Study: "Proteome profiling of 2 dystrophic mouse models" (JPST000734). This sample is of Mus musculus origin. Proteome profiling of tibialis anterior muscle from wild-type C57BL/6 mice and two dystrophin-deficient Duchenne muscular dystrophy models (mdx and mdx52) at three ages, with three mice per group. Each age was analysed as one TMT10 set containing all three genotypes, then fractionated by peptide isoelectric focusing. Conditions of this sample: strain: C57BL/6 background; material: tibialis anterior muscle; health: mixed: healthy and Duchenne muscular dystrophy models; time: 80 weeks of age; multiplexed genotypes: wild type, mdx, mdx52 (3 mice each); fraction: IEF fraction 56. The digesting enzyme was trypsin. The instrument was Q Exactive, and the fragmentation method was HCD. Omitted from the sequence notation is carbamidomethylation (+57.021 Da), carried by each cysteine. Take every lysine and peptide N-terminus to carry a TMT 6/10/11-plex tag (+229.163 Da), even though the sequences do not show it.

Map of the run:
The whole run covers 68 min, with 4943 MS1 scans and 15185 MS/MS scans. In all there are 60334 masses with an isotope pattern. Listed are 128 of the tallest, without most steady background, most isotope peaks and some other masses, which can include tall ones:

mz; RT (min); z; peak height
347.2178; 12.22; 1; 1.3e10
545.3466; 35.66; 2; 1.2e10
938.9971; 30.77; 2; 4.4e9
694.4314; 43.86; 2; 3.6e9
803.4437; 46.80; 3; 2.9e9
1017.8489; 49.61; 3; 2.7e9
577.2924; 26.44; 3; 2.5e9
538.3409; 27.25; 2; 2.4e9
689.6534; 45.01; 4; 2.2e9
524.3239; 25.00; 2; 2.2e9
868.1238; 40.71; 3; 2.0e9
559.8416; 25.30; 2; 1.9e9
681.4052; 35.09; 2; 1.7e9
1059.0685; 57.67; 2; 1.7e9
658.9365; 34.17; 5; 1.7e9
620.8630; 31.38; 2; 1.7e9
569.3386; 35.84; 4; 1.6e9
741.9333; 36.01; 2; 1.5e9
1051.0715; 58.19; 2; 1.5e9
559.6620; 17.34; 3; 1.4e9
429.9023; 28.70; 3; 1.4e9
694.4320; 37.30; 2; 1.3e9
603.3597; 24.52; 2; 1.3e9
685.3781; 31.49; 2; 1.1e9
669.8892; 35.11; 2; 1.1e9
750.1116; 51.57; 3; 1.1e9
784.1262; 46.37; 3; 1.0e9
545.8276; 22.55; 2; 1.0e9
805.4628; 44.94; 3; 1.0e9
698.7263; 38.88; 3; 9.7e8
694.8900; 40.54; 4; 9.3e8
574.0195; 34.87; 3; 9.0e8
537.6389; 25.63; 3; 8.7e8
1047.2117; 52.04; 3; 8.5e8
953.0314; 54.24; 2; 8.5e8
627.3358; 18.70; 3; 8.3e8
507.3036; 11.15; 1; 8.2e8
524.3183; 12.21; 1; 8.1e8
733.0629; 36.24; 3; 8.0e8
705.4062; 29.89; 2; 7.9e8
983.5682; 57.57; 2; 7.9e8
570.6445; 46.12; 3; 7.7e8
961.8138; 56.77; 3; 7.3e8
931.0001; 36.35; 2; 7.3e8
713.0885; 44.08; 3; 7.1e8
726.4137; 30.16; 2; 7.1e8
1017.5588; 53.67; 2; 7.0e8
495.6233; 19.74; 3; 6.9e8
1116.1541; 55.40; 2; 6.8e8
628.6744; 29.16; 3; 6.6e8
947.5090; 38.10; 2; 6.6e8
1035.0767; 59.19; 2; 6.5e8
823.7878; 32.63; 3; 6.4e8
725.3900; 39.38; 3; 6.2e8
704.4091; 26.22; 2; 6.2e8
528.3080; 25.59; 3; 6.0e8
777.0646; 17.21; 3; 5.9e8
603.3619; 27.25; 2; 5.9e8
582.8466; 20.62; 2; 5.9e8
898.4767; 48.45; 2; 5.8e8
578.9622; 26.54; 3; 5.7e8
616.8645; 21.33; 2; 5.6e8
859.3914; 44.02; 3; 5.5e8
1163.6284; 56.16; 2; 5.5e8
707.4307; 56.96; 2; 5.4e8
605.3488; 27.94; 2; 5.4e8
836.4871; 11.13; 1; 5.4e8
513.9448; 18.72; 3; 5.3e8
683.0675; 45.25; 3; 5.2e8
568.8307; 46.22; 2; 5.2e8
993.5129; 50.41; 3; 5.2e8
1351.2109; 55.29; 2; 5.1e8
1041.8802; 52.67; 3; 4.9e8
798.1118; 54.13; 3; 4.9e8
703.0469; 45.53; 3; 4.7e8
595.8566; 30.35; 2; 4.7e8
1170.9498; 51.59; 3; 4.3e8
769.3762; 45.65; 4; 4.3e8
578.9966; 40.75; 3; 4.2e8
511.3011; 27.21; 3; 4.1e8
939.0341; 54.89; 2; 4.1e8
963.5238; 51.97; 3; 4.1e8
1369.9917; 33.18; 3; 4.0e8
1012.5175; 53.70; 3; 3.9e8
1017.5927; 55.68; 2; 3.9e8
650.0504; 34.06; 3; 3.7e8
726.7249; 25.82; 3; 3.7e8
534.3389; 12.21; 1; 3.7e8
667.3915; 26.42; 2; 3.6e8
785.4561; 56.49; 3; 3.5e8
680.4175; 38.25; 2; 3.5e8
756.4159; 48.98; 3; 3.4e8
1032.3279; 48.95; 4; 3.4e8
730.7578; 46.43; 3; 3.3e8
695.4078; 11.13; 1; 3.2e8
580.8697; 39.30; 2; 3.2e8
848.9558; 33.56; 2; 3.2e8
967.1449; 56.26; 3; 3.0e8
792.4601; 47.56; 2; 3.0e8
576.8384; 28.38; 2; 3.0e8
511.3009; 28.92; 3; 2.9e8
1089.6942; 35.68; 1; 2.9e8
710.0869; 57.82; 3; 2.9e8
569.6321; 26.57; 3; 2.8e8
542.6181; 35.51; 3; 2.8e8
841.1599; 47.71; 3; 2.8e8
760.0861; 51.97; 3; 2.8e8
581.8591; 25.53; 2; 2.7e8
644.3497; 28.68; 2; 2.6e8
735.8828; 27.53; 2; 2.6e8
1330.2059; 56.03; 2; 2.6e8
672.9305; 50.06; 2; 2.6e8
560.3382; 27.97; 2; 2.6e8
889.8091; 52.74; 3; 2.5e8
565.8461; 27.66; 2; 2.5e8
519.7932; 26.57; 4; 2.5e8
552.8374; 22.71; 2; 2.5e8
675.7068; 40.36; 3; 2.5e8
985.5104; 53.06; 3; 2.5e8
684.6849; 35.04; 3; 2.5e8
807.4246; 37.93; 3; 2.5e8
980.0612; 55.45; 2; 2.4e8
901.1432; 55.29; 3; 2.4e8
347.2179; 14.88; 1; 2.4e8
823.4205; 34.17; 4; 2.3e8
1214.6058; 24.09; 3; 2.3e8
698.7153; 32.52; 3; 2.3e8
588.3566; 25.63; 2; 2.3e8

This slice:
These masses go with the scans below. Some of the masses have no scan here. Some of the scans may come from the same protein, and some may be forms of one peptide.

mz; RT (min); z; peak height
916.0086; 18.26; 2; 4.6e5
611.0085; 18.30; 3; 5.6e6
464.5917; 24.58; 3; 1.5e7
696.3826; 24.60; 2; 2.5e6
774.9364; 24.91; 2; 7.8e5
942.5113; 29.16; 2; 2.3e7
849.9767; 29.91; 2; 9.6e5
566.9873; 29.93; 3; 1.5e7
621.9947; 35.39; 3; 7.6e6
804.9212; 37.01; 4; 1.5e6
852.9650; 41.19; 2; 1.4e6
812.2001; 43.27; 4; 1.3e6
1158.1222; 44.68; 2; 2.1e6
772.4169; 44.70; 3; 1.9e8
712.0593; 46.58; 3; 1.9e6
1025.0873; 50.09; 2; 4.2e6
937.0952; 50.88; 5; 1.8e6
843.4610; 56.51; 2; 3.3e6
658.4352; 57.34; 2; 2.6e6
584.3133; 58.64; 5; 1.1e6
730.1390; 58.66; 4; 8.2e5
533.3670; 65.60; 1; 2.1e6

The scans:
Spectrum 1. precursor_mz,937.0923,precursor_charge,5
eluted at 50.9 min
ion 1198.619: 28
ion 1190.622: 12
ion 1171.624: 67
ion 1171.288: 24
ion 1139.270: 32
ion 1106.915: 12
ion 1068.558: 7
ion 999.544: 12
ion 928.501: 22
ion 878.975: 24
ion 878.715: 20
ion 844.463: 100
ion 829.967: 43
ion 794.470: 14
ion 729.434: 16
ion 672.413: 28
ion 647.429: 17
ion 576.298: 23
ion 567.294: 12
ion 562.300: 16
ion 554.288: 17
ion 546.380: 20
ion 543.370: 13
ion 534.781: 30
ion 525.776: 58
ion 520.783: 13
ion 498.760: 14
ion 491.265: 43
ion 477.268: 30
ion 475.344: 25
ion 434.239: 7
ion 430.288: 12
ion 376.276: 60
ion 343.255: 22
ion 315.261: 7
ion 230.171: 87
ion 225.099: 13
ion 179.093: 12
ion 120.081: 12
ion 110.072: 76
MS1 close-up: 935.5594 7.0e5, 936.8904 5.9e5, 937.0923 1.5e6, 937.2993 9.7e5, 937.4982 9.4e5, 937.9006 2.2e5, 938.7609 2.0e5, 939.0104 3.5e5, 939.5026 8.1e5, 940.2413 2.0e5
Peak identities:
m/z 376.276: y1
m/z 475.344: y2
m/z 546.380: y3
m/z 647.429: y4
m/z 829.967: y13^2
m/z 1106.915: y26^3
m/z 1139.270: y27^3
m/z 1171.624: y28^3
m/z 343.255: b1
m/z 430.288: b2
m/z 543.370: b3
m/z 672.413: b4
m/z 729.434: b5
m/z 844.463: b6
m/z 491.265: b7^2
m/z 1068.558: b8
m/z 534.781: b8^2
m/z 878.975: y14-NH3^2
m/z 525.776: b8-H2O^2
m/z 576.298: b9-H2O^2
m/z 315.261: a1
m/z 225.099: int(HS)
m/z 110.072: imm(H)
m/z 120.081: imm(F)
m/z 230.171: cleaved tag
First choice: LSLEGDHSTPPSAYGSVKPYTN[+0.9840]FDAERDALNIETAVK [30%]; or LSLEGDHSTPPSAYGSVKPYTNFDAERDALNIETAVK as its M+1 isotope [20%]; or LSLEGDHSTPPSAYGSVKPYTNFDAERDALN[+0.9840]IETAVK [5%]
Protein: Annexin A2 (Anxa2, P07356), if the peptide is right

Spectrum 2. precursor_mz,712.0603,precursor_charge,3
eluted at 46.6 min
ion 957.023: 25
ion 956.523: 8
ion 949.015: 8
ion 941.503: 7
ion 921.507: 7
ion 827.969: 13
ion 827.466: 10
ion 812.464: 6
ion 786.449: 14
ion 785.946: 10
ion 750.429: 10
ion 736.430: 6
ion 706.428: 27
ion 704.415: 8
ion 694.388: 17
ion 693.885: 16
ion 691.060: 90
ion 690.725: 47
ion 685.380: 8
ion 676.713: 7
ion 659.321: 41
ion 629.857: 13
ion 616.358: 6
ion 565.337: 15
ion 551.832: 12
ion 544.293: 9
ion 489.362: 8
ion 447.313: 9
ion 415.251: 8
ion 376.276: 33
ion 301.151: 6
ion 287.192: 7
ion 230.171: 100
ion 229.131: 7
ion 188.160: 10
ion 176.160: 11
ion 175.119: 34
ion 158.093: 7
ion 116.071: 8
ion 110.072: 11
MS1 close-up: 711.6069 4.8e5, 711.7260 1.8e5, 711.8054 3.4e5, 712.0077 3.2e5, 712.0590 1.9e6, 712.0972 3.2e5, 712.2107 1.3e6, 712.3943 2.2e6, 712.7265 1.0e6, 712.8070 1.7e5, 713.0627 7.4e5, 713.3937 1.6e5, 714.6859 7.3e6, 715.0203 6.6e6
Peak identities: none
First choice: unassigned

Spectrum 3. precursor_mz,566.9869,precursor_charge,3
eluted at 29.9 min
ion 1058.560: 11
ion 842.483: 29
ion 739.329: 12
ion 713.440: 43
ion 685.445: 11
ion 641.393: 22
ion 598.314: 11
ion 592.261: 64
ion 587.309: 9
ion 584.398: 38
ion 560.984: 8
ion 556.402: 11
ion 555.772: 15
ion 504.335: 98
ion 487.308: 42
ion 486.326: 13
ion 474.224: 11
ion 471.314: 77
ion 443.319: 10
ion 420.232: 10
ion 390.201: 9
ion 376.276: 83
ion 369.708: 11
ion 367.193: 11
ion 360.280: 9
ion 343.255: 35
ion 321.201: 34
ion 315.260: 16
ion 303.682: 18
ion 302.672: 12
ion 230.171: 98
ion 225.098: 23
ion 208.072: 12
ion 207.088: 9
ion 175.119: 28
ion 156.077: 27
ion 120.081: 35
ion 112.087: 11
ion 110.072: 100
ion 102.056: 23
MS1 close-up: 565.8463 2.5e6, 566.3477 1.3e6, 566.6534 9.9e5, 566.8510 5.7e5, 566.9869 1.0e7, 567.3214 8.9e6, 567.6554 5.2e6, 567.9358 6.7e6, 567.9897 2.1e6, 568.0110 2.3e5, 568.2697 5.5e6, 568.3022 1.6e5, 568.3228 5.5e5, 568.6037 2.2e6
Peak identities:
m/z 376.276: y1
m/z 504.335: y2
m/z 641.393: y3
m/z 321.201: y3^2
m/z 343.255: b1
m/z 471.314: b2
m/z 584.398: b3
m/z 713.440: b4
m/z 842.483: b5
m/z 1058.560: b7
m/z 598.314: b8^2
m/z 486.326: y2-H2O
m/z 487.308: y2-NH3
m/z 369.708: y4-H2O^2
m/z 420.232: y5-H2O^2
m/z 315.260: a1
m/z 443.319: a2
m/z 556.402: a3
m/z 685.445: a4
m/z 560.984: precursor-H2O^3
m/z 102.056: imm(E)
m/z 110.072: imm(H)
m/z 230.171: cleaved tag
First choice: LQLEETDHQK [99%]
Protein: Plectin (Plec, Q9QXS1)

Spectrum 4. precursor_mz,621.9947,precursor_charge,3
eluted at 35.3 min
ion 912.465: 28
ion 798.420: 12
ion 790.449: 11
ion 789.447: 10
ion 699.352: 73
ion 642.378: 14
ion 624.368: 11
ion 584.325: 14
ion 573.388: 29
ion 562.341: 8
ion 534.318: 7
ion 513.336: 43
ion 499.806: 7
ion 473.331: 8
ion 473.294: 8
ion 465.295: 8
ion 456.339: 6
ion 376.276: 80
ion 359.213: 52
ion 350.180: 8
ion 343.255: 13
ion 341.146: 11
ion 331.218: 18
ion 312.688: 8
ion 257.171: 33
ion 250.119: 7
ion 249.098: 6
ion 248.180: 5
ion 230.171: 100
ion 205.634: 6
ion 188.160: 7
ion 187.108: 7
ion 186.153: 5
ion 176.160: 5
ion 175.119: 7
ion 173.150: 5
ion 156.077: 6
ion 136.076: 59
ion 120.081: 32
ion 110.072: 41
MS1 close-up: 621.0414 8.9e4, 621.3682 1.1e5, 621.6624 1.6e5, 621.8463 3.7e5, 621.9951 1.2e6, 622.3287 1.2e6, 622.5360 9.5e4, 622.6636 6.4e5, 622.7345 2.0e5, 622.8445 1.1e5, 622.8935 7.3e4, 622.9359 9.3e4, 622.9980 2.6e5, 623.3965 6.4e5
Peak identities:
m/z 376.276: y1
m/z 513.336: y2
m/z 257.171: y2^2
m/z 642.378: y3
m/z 789.447: y4
m/z 359.213: b1
m/z 584.325: b3
m/z 699.352: b4
m/z 798.420: b5
m/z 912.465: b6
m/z 624.368: y3-H2O
m/z 312.688: y3-H2O^2
m/z 331.218: a1
m/z 341.146: int(PQD)
m/z 110.072: imm(H)
m/z 120.081: imm(F)
m/z 136.076: imm(Y)
m/z 230.171: cleaved tag
First choice: EPQDVNYFEHK [99%]
Protein: PDZ and LIM domain protein 3 (Pdlim3, A0A1B0GSX6)

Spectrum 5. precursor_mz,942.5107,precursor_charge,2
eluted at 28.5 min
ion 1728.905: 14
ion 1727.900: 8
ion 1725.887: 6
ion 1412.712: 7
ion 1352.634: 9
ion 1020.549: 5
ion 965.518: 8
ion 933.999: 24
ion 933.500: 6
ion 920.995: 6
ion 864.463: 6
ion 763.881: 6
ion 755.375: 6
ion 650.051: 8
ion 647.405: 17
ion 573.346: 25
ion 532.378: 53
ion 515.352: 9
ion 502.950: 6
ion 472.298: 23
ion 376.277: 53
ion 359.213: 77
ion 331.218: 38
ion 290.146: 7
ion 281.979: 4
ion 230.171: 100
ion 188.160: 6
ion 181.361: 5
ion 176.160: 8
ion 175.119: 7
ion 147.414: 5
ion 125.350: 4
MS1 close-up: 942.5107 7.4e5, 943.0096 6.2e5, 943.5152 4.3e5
Peak identities:
m/z 376.277: y1
m/z 532.378: y2
m/z 647.405: y3
m/z 1020.549: y6
m/z 1412.712: y9
m/z 359.213: b1
m/z 472.298: b2
m/z 573.346: b3
m/z 864.463: b5
m/z 965.518: b6
m/z 1352.634: b9
m/z 515.352: y2-NH3
m/z 331.218: a1
m/z 933.500: precursor-H2O^2
m/z 933.999: precursor-NH3^2
m/z 230.171: cleaved tag
First choice: ELTYQTE[+14.0157]EDRK [45%]; or ELTYQTEE[+14.0157]DRK [45%]
Same sequence; the site is what is uncertain.
Protein: Myosin-4 (Myh4, Q5SX39) (or a close relative)

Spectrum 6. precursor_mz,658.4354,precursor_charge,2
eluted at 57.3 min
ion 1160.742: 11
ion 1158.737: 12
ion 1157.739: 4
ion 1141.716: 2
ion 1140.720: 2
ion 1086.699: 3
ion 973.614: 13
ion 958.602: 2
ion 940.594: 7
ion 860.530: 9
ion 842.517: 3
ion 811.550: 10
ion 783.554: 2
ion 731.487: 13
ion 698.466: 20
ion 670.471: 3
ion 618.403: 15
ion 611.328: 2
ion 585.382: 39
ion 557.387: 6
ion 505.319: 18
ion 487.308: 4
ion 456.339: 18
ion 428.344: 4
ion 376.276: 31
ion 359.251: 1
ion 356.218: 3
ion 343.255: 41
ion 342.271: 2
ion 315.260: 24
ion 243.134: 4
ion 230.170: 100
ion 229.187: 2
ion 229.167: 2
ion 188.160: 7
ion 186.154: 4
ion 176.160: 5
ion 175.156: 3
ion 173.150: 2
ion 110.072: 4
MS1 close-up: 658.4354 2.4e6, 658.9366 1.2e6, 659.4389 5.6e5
Peak identities:
m/z 376.276: y1
m/z 505.319: y2
m/z 618.403: y3
m/z 731.487: y4
m/z 860.530: y5
m/z 973.614: y6
m/z 487.308: y6^2
m/z 343.255: b1
m/z 456.339: b2
m/z 585.382: b3
m/z 698.466: b4
m/z 811.550: b5
m/z 940.594: b6
m/z 359.251: y1-NH3
m/z 842.517: y5-H2O
m/z 315.260: a1
m/z 428.344: a2
m/z 557.387: a3
m/z 670.471: a4
m/z 783.554: a5
m/z 243.134: int(IE)
m/z 356.218: int(IEI)
m/z 230.170: cleaved tag
First choice: IIEIIEK [65%]; or LIELLEK [25%]; or ILELIEK [5%]
Mass alone cannot separate the I and L versions.
Protein: Plectin (Plec, Q9QXS1) (or a close relative)

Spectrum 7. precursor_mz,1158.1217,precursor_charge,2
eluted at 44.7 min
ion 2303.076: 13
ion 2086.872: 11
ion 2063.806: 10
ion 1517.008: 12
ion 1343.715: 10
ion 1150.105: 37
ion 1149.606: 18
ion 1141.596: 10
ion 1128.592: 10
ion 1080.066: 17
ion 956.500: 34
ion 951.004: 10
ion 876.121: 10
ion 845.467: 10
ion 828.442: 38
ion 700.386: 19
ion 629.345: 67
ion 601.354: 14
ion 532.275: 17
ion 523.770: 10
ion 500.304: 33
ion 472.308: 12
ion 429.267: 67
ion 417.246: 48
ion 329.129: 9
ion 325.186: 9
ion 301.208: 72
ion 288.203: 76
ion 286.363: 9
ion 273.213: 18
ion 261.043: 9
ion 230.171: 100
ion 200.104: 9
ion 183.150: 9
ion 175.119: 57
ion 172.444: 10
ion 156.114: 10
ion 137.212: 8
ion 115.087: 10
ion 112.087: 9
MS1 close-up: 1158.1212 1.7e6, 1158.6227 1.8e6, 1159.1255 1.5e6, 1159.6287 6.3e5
Peak identities:
m/z 175.119: y1
m/z 288.203: y2
m/z 417.246: y3
m/z 532.275: y4
m/z 301.208: b1
m/z 429.267: b2
m/z 500.304: b3
m/z 629.345: b4
m/z 700.386: b5
m/z 828.442: b6
m/z 956.500: b7
m/z 273.213: a1
m/z 472.308: a3
m/z 601.354: a4
m/z 1149.606: precursor-NH3^2
m/z 200.104: int(QA)
m/z 325.186: int(QPV)
m/z 112.087: imm(R-NH3)
m/z 230.171: cleaved tag
m/z 1150.105: precursor-NH3^2 13C
First choice: AQAEAQQPVFNTLRDELR [99%]
Protein: Plectin (Plec, Q9QXS1)

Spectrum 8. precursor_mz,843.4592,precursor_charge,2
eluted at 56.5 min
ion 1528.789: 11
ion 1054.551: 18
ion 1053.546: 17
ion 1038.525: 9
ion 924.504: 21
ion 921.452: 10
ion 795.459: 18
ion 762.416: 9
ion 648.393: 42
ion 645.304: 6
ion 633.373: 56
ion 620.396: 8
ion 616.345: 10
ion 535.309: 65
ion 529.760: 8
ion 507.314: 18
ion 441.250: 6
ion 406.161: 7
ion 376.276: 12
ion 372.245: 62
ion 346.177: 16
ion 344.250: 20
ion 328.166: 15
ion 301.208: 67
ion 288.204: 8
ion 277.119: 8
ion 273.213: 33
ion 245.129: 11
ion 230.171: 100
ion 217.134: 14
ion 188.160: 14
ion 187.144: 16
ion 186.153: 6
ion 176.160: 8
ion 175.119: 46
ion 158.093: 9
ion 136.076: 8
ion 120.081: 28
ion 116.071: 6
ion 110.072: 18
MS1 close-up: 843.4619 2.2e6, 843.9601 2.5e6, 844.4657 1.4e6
Peak identities:
m/z 175.119: y1
m/z 288.204: y2
m/z 633.373: y5
m/z 762.416: y6
m/z 1038.525: y8
m/z 301.208: b1
m/z 372.245: b2
m/z 535.309: b3
m/z 648.393: b4
m/z 795.459: b5
m/z 924.504: b6
m/z 1053.546: b7
m/z 158.093: y1-NH3
m/z 616.345: y5-NH3
m/z 273.213: a1
m/z 344.250: a2
m/z 507.314: a3
m/z 620.396: a4
m/z 217.134: int(PF-CO)
m/z 245.129: int(PF)
m/z 277.119: int(FE)
m/z 328.166: int(PFT-H2O)
m/z 346.177: int(PFT)
m/z 406.161: int(FEE)
m/z 120.081: imm(F)
m/z 136.076: imm(Y)
m/z 230.171: cleaved tag
m/z 1054.551: b7 13C
First choice: AAYIFEEPFTIR [99%]
Protein: ATP-dependent 6-phosphofructokinase, muscle type (Pfkm, P47857)

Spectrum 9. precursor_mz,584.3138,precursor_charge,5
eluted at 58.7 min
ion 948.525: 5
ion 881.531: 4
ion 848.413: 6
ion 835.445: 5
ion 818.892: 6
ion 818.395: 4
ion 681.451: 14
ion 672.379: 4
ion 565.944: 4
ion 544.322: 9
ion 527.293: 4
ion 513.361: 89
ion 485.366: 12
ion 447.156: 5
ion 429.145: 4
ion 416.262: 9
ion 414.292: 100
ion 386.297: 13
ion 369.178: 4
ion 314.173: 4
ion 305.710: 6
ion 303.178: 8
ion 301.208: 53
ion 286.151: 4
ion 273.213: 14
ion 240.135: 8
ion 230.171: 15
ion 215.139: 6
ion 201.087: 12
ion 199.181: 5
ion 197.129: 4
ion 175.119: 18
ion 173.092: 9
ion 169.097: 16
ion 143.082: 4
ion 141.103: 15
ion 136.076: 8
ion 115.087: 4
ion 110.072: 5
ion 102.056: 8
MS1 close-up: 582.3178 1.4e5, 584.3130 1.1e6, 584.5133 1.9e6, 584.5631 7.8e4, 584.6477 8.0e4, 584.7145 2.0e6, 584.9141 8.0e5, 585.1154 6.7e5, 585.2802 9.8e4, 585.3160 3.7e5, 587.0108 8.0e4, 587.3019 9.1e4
Peak identities:
m/z 175.119: y1
m/z 303.178: y2
m/z 416.262: y3
m/z 544.322: y4
m/z 672.379: y5
m/z 835.445: y6
m/z 948.525: y7
m/z 848.413: y14^2
m/z 565.944: y14^3
m/z 301.208: b1
m/z 414.292: b2
m/z 513.361: b3
m/z 681.451: b5
m/z 881.531: b7
m/z 286.151: y2-NH3
m/z 527.293: y4-NH3
m/z 273.213: a1
m/z 386.297: a2
m/z 485.366: a3
m/z 115.087: int(AA-CO)
m/z 141.103: int(PA-CO)
m/z 143.082: int(AA)
m/z 169.097: int(PA)
m/z 173.092: int(AE-CO)
m/z 197.129: int(VP)
m/z 201.087: int(AE)
m/z 240.135: int(PAA)
m/z 314.173: int(AEL)
m/z 369.178: int(PAAE)
m/z 102.056: imm(E)
m/z 110.072: imm(H)
m/z 136.076: imm(Y)
m/z 230.171: cleaved tag
First choice: ALVPAAELLDSGVISHELYQQLQR + a calcium ion in place of two protons (+37.947 Da) (site open) [90%]
Protein: Plectin (Plec, Q9QXS1)

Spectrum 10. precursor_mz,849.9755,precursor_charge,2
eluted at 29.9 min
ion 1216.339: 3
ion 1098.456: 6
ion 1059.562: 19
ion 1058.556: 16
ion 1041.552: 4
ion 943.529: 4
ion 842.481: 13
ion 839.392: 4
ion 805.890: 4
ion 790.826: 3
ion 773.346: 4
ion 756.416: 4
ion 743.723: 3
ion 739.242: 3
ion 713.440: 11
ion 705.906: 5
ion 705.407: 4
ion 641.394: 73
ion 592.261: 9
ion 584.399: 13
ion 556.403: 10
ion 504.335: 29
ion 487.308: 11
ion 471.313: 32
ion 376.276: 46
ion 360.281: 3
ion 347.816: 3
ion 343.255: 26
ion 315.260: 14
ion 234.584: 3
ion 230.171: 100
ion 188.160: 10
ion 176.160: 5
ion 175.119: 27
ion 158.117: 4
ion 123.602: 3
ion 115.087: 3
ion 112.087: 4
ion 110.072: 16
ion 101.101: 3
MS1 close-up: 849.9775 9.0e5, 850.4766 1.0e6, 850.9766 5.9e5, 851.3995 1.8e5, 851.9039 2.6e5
Same neutral mass as scan 3, at another charge and at about the same time. Recurring here: scan 3's b2, b3, b4, b5, b7, y1, y2 and y3.
Peak identities:
m/z 376.276: y1
m/z 504.335: y2
m/z 641.394: y3
m/z 756.416: y4
m/z 343.255: b1
m/z 471.313: b2
m/z 584.399: b3
m/z 713.440: b4
m/z 842.481: b5
m/z 943.529: b6
m/z 1058.556: b7
m/z 487.308: y2-NH3
m/z 315.260: a1
m/z 556.403: a3
m/z 110.072: imm(H)
m/z 230.171: cleaved tag
m/z 1059.562: b7 13C
First choice: LQLEETDHQK [99%]
Protein: Plectin (Plec, Q9QXS1)

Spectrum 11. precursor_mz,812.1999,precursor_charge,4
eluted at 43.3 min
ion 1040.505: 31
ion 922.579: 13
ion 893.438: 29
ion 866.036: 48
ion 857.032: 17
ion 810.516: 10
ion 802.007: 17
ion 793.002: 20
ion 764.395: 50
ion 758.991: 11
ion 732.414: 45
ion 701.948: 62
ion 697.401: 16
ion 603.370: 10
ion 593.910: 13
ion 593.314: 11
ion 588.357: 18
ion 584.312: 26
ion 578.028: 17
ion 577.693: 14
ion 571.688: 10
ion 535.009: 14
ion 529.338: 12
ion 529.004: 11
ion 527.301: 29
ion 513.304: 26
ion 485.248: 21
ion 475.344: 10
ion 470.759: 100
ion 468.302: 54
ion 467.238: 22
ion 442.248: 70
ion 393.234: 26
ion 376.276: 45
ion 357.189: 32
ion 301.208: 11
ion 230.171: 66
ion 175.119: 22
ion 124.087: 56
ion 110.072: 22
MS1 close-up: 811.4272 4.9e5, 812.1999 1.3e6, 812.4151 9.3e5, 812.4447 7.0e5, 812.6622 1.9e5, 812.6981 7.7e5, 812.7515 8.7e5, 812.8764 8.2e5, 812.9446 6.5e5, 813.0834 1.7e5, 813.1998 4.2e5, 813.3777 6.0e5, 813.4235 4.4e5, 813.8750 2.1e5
Peak identities:
m/z 175.119: y1
m/z 357.189: y3
m/z 485.248: y4
m/z 584.312: y5
m/z 697.401: y6
m/z 593.910: b4^2
m/z 701.948: b6^2
m/z 468.302: b6^3
m/z 802.007: b8^2
m/z 535.009: b8^3
m/z 866.036: b9^2
m/z 577.693: b9^3
m/z 922.579: b10^2
m/z 467.238: y4-H2O
m/z 793.002: b8-H2O^2
m/z 857.032: b9-H2O^2
m/z 230.171: cleaved tag
m/z 578.028: b9^3 13C
First choice: KKLETDISQIQGEM[+15.9949]EDIVQE[-18.0106]AR [40%]
Protein: Myosin-4 (Myh4, Q5SX39) (or a close relative), if the peptide is right

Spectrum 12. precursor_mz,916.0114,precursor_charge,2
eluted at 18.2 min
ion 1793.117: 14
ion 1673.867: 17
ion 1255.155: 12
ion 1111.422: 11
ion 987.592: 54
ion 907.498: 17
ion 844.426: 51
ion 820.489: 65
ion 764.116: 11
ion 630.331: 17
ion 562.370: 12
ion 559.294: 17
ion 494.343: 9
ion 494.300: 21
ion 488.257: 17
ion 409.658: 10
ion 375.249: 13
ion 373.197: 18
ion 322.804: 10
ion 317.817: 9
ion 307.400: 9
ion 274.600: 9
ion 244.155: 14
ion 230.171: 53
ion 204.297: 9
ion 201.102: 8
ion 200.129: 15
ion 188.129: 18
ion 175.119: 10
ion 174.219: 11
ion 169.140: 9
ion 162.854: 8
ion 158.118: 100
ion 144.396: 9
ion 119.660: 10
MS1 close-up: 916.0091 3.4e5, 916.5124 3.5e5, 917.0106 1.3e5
Peak identities:
m/z 175.119: y1
m/z 987.592: y6
m/z 494.300: y6^2
m/z 488.257: b2
m/z 559.294: b3
m/z 630.331: b4
m/z 844.426: b6
m/z 907.498: precursor-NH3^2
m/z 230.171: cleaved tag
First choice: EEAAVDAQQQKR [90%]
Protein: Plectin (Plec, Q9QXS1)

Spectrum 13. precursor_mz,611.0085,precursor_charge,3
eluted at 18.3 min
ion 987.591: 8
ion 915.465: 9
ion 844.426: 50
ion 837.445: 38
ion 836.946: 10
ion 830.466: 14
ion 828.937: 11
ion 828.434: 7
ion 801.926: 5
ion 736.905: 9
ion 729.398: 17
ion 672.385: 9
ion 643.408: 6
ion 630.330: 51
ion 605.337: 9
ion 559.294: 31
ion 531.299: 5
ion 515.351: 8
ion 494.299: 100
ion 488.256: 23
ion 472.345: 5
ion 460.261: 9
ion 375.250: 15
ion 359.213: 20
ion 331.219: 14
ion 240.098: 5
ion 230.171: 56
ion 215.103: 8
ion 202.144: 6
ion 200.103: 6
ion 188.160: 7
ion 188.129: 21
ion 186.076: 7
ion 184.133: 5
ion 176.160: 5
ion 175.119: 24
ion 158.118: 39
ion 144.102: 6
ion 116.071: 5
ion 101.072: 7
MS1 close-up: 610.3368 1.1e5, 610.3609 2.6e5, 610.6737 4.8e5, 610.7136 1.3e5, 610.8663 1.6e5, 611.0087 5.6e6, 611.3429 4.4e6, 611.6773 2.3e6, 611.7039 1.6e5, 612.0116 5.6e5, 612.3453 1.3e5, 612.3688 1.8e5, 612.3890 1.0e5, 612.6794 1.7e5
Same neutral mass as scan 12, at another charge and at about the same time. The peaks in common include scan 12's b2, b3, b4, b6, y1, y6 and y6^2.
Peak identities:
m/z 175.119: y1
m/z 987.591: y6
m/z 494.299: y6^2
m/z 672.385: y10^2
m/z 736.905: y11^2
m/z 359.213: b1
m/z 488.256: b2
m/z 559.294: b3
m/z 630.330: b4
m/z 729.398: b5
m/z 844.426: b6
m/z 915.465: b7
m/z 515.351: y2-NH3
m/z 643.408: y3-NH3
m/z 331.219: a1
m/z 460.261: a2
m/z 531.299: a3
m/z 605.337: precursor-NH3^3
m/z 200.103: int(AQ)
m/z 215.103: int(VD)
m/z 101.072: imm(Q)
m/z 230.171: cleaved tag
First choice: EEAAVDAQQQKR [99%]
Protein: Plectin (Plec, Q9QXS1)

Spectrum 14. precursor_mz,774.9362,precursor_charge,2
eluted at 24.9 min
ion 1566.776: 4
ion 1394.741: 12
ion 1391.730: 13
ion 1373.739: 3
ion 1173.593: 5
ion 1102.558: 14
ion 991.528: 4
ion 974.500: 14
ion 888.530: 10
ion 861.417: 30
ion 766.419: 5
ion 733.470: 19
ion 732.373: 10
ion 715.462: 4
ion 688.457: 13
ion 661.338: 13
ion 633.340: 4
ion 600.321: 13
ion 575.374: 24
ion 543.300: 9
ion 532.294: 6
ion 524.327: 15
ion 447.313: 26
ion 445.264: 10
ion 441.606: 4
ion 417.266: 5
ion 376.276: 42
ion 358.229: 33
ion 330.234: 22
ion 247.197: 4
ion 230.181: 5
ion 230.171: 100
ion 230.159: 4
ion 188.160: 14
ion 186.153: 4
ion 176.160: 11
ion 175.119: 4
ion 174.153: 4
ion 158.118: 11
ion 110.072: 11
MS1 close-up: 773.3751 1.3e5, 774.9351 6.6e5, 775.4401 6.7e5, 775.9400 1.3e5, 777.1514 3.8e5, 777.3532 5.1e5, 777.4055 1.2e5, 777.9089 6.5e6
Peak identities:
m/z 376.276: y1
m/z 447.313: y2
m/z 575.374: y3
m/z 688.457: y4
m/z 888.530: y6
m/z 358.229: b1
m/z 445.264: b2
m/z 532.294: b3
m/z 661.338: b4
m/z 732.373: b5
m/z 861.417: b6
m/z 974.500: b7
m/z 1102.558: b8
m/z 1173.593: b9
m/z 330.234: a1
m/z 417.266: a2
m/z 633.340: a4
m/z 766.419: precursor-NH3^2
m/z 230.171: cleaved tag
First choice: QSSEAEIQAK [99%]
Protein: Plectin (Plec, Q9QXS1)

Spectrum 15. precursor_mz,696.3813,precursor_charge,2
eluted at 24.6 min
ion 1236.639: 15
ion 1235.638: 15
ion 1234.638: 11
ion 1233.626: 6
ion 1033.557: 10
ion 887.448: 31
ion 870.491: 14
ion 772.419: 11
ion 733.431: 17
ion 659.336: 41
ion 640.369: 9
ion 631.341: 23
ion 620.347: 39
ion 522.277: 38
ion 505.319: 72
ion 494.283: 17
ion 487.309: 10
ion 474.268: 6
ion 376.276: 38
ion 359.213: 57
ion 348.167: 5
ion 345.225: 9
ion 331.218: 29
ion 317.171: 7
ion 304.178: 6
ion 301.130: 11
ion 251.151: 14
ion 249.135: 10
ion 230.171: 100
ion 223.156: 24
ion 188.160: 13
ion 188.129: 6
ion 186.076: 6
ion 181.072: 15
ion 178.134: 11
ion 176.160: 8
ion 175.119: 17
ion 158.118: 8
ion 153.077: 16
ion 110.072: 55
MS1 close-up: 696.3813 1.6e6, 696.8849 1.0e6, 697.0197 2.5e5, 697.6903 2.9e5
Peak identities:
m/z 376.276: y1
m/z 505.319: y2
m/z 620.347: y3
m/z 733.431: y4
m/z 870.491: y5
m/z 1033.557: y6
m/z 359.213: b1
m/z 522.277: b2
m/z 659.336: b3
m/z 772.419: b4
m/z 887.448: b5
m/z 487.309: y2-H2O
m/z 331.218: a1
m/z 494.283: a2
m/z 631.341: a3
m/z 223.156: int(HI-CO)
m/z 251.151: int(HI)
m/z 301.130: int(YH)
m/z 110.072: imm(H)
m/z 230.171: cleaved tag
First choice: EYHIDEK [99%]
Protein: UV excision repair protein RAD23 homolog A (Rad23a, P54726)

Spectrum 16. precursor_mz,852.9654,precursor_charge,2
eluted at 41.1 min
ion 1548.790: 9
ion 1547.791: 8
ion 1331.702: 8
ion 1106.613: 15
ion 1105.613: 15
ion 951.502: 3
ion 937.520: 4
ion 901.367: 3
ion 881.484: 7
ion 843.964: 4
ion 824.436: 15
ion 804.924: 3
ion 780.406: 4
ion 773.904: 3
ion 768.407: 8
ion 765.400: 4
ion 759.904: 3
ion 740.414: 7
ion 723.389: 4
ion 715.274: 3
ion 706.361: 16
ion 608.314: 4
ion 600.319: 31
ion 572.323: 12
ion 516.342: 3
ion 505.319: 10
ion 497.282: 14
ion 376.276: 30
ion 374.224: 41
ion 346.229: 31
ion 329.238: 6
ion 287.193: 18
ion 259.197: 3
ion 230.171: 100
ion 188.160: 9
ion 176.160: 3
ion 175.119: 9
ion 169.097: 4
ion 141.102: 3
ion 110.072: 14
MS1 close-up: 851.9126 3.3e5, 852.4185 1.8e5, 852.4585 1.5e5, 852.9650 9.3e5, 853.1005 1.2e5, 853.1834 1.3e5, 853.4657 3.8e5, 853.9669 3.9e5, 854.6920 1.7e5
Peak identities:
m/z 376.276: y1
m/z 505.319: y2
m/z 723.389: y3
m/z 824.436: y4
m/z 937.520: y5
m/z 1105.613: y7
m/z 1331.702: y9
m/z 287.193: b1
m/z 374.224: b2
m/z 600.319: b4
m/z 768.407: b6
m/z 706.361: y3-NH3
m/z 259.197: a1
m/z 346.229: a2
m/z 572.323: a4
m/z 740.414: a6
m/z 843.964: precursor-H2O^2
m/z 141.102: int(PA-CO)
m/z 169.097: int(PA)
m/z 230.171: cleaved tag
m/z 1106.613: y7 13C
First choice: GSPEPAITW[+31.9898]EK [90%]
Protein: Hemicentin-2 (Hmcn2, A2AJ76)

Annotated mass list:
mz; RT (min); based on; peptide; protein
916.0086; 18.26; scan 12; EEAAVDAQQQKR; Plec
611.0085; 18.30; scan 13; EEAAVDAQQQKR; Plec
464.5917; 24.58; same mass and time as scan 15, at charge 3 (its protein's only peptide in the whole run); EYHIDEK; Rad23a (rests on one peptide)
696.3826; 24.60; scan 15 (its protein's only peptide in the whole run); EYHIDEK; Rad23a (rests on one peptide)
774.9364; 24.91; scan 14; QSSEAEIQAK; Plec
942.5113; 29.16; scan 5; ELTYQTE[+14.0157]EDRK (site uncertain); Myh4 (or a close relative)
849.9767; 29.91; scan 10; LQLEETDHQK; Plec
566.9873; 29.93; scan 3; LQLEETDHQK; Plec
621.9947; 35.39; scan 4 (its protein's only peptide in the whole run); EPQDVNYFEHK; Pdlim3 (rests on one peptide)
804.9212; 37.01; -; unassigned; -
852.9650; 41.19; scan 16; GSPEPAITW[+31.9898]EK; Hmcn2
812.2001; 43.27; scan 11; KKLETDISQIQGEM[+15.9949]EDIVQE[-18.0106]AR (only a guess); Myh4 (or a close relative), if the peptide is right
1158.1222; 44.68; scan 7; AQAEAQQPVFNTLRDELR; Plec
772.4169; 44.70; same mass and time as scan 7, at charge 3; AQAEAQQPVFNTLRDELR; Plec
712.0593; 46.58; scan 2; unassigned; -
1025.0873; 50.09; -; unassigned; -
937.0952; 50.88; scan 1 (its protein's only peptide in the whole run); LSLEGDHSTPPSAYGSVKPYTN[+0.9840]FDAERDALNIETAVK (only a guess); Anxa2, if the peptide is right (rests on one peptide)
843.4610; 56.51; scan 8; AAYIFEEPFTIR; Pfkm
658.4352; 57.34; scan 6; IIEIIEK (I or L uncertain); Plec (or a close relative)
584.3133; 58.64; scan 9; ALVPAAELLDSGVISHELYQQLQR + a calcium ion in place of two protons (+37.947 Da) (site open); Plec
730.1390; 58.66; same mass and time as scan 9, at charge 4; ALVPAAELLDSGVISHELYQQLQR, carrying a calcium ion in place of two protons (+37.947 Da) at an undetermined site; Plec
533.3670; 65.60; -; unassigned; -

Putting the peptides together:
- Scans 3, 6, 7, 9, 10, 12, 13 and 14: 6 peptides of Plectin (Plec, Q9QXS1). These scans cover residues 1282-1299, 1550-1561, 1572-1581, 2338-2347, 3123-3146 and 3766-3772 of its 4691 residues. 1 of the peptides could also come from a close relative.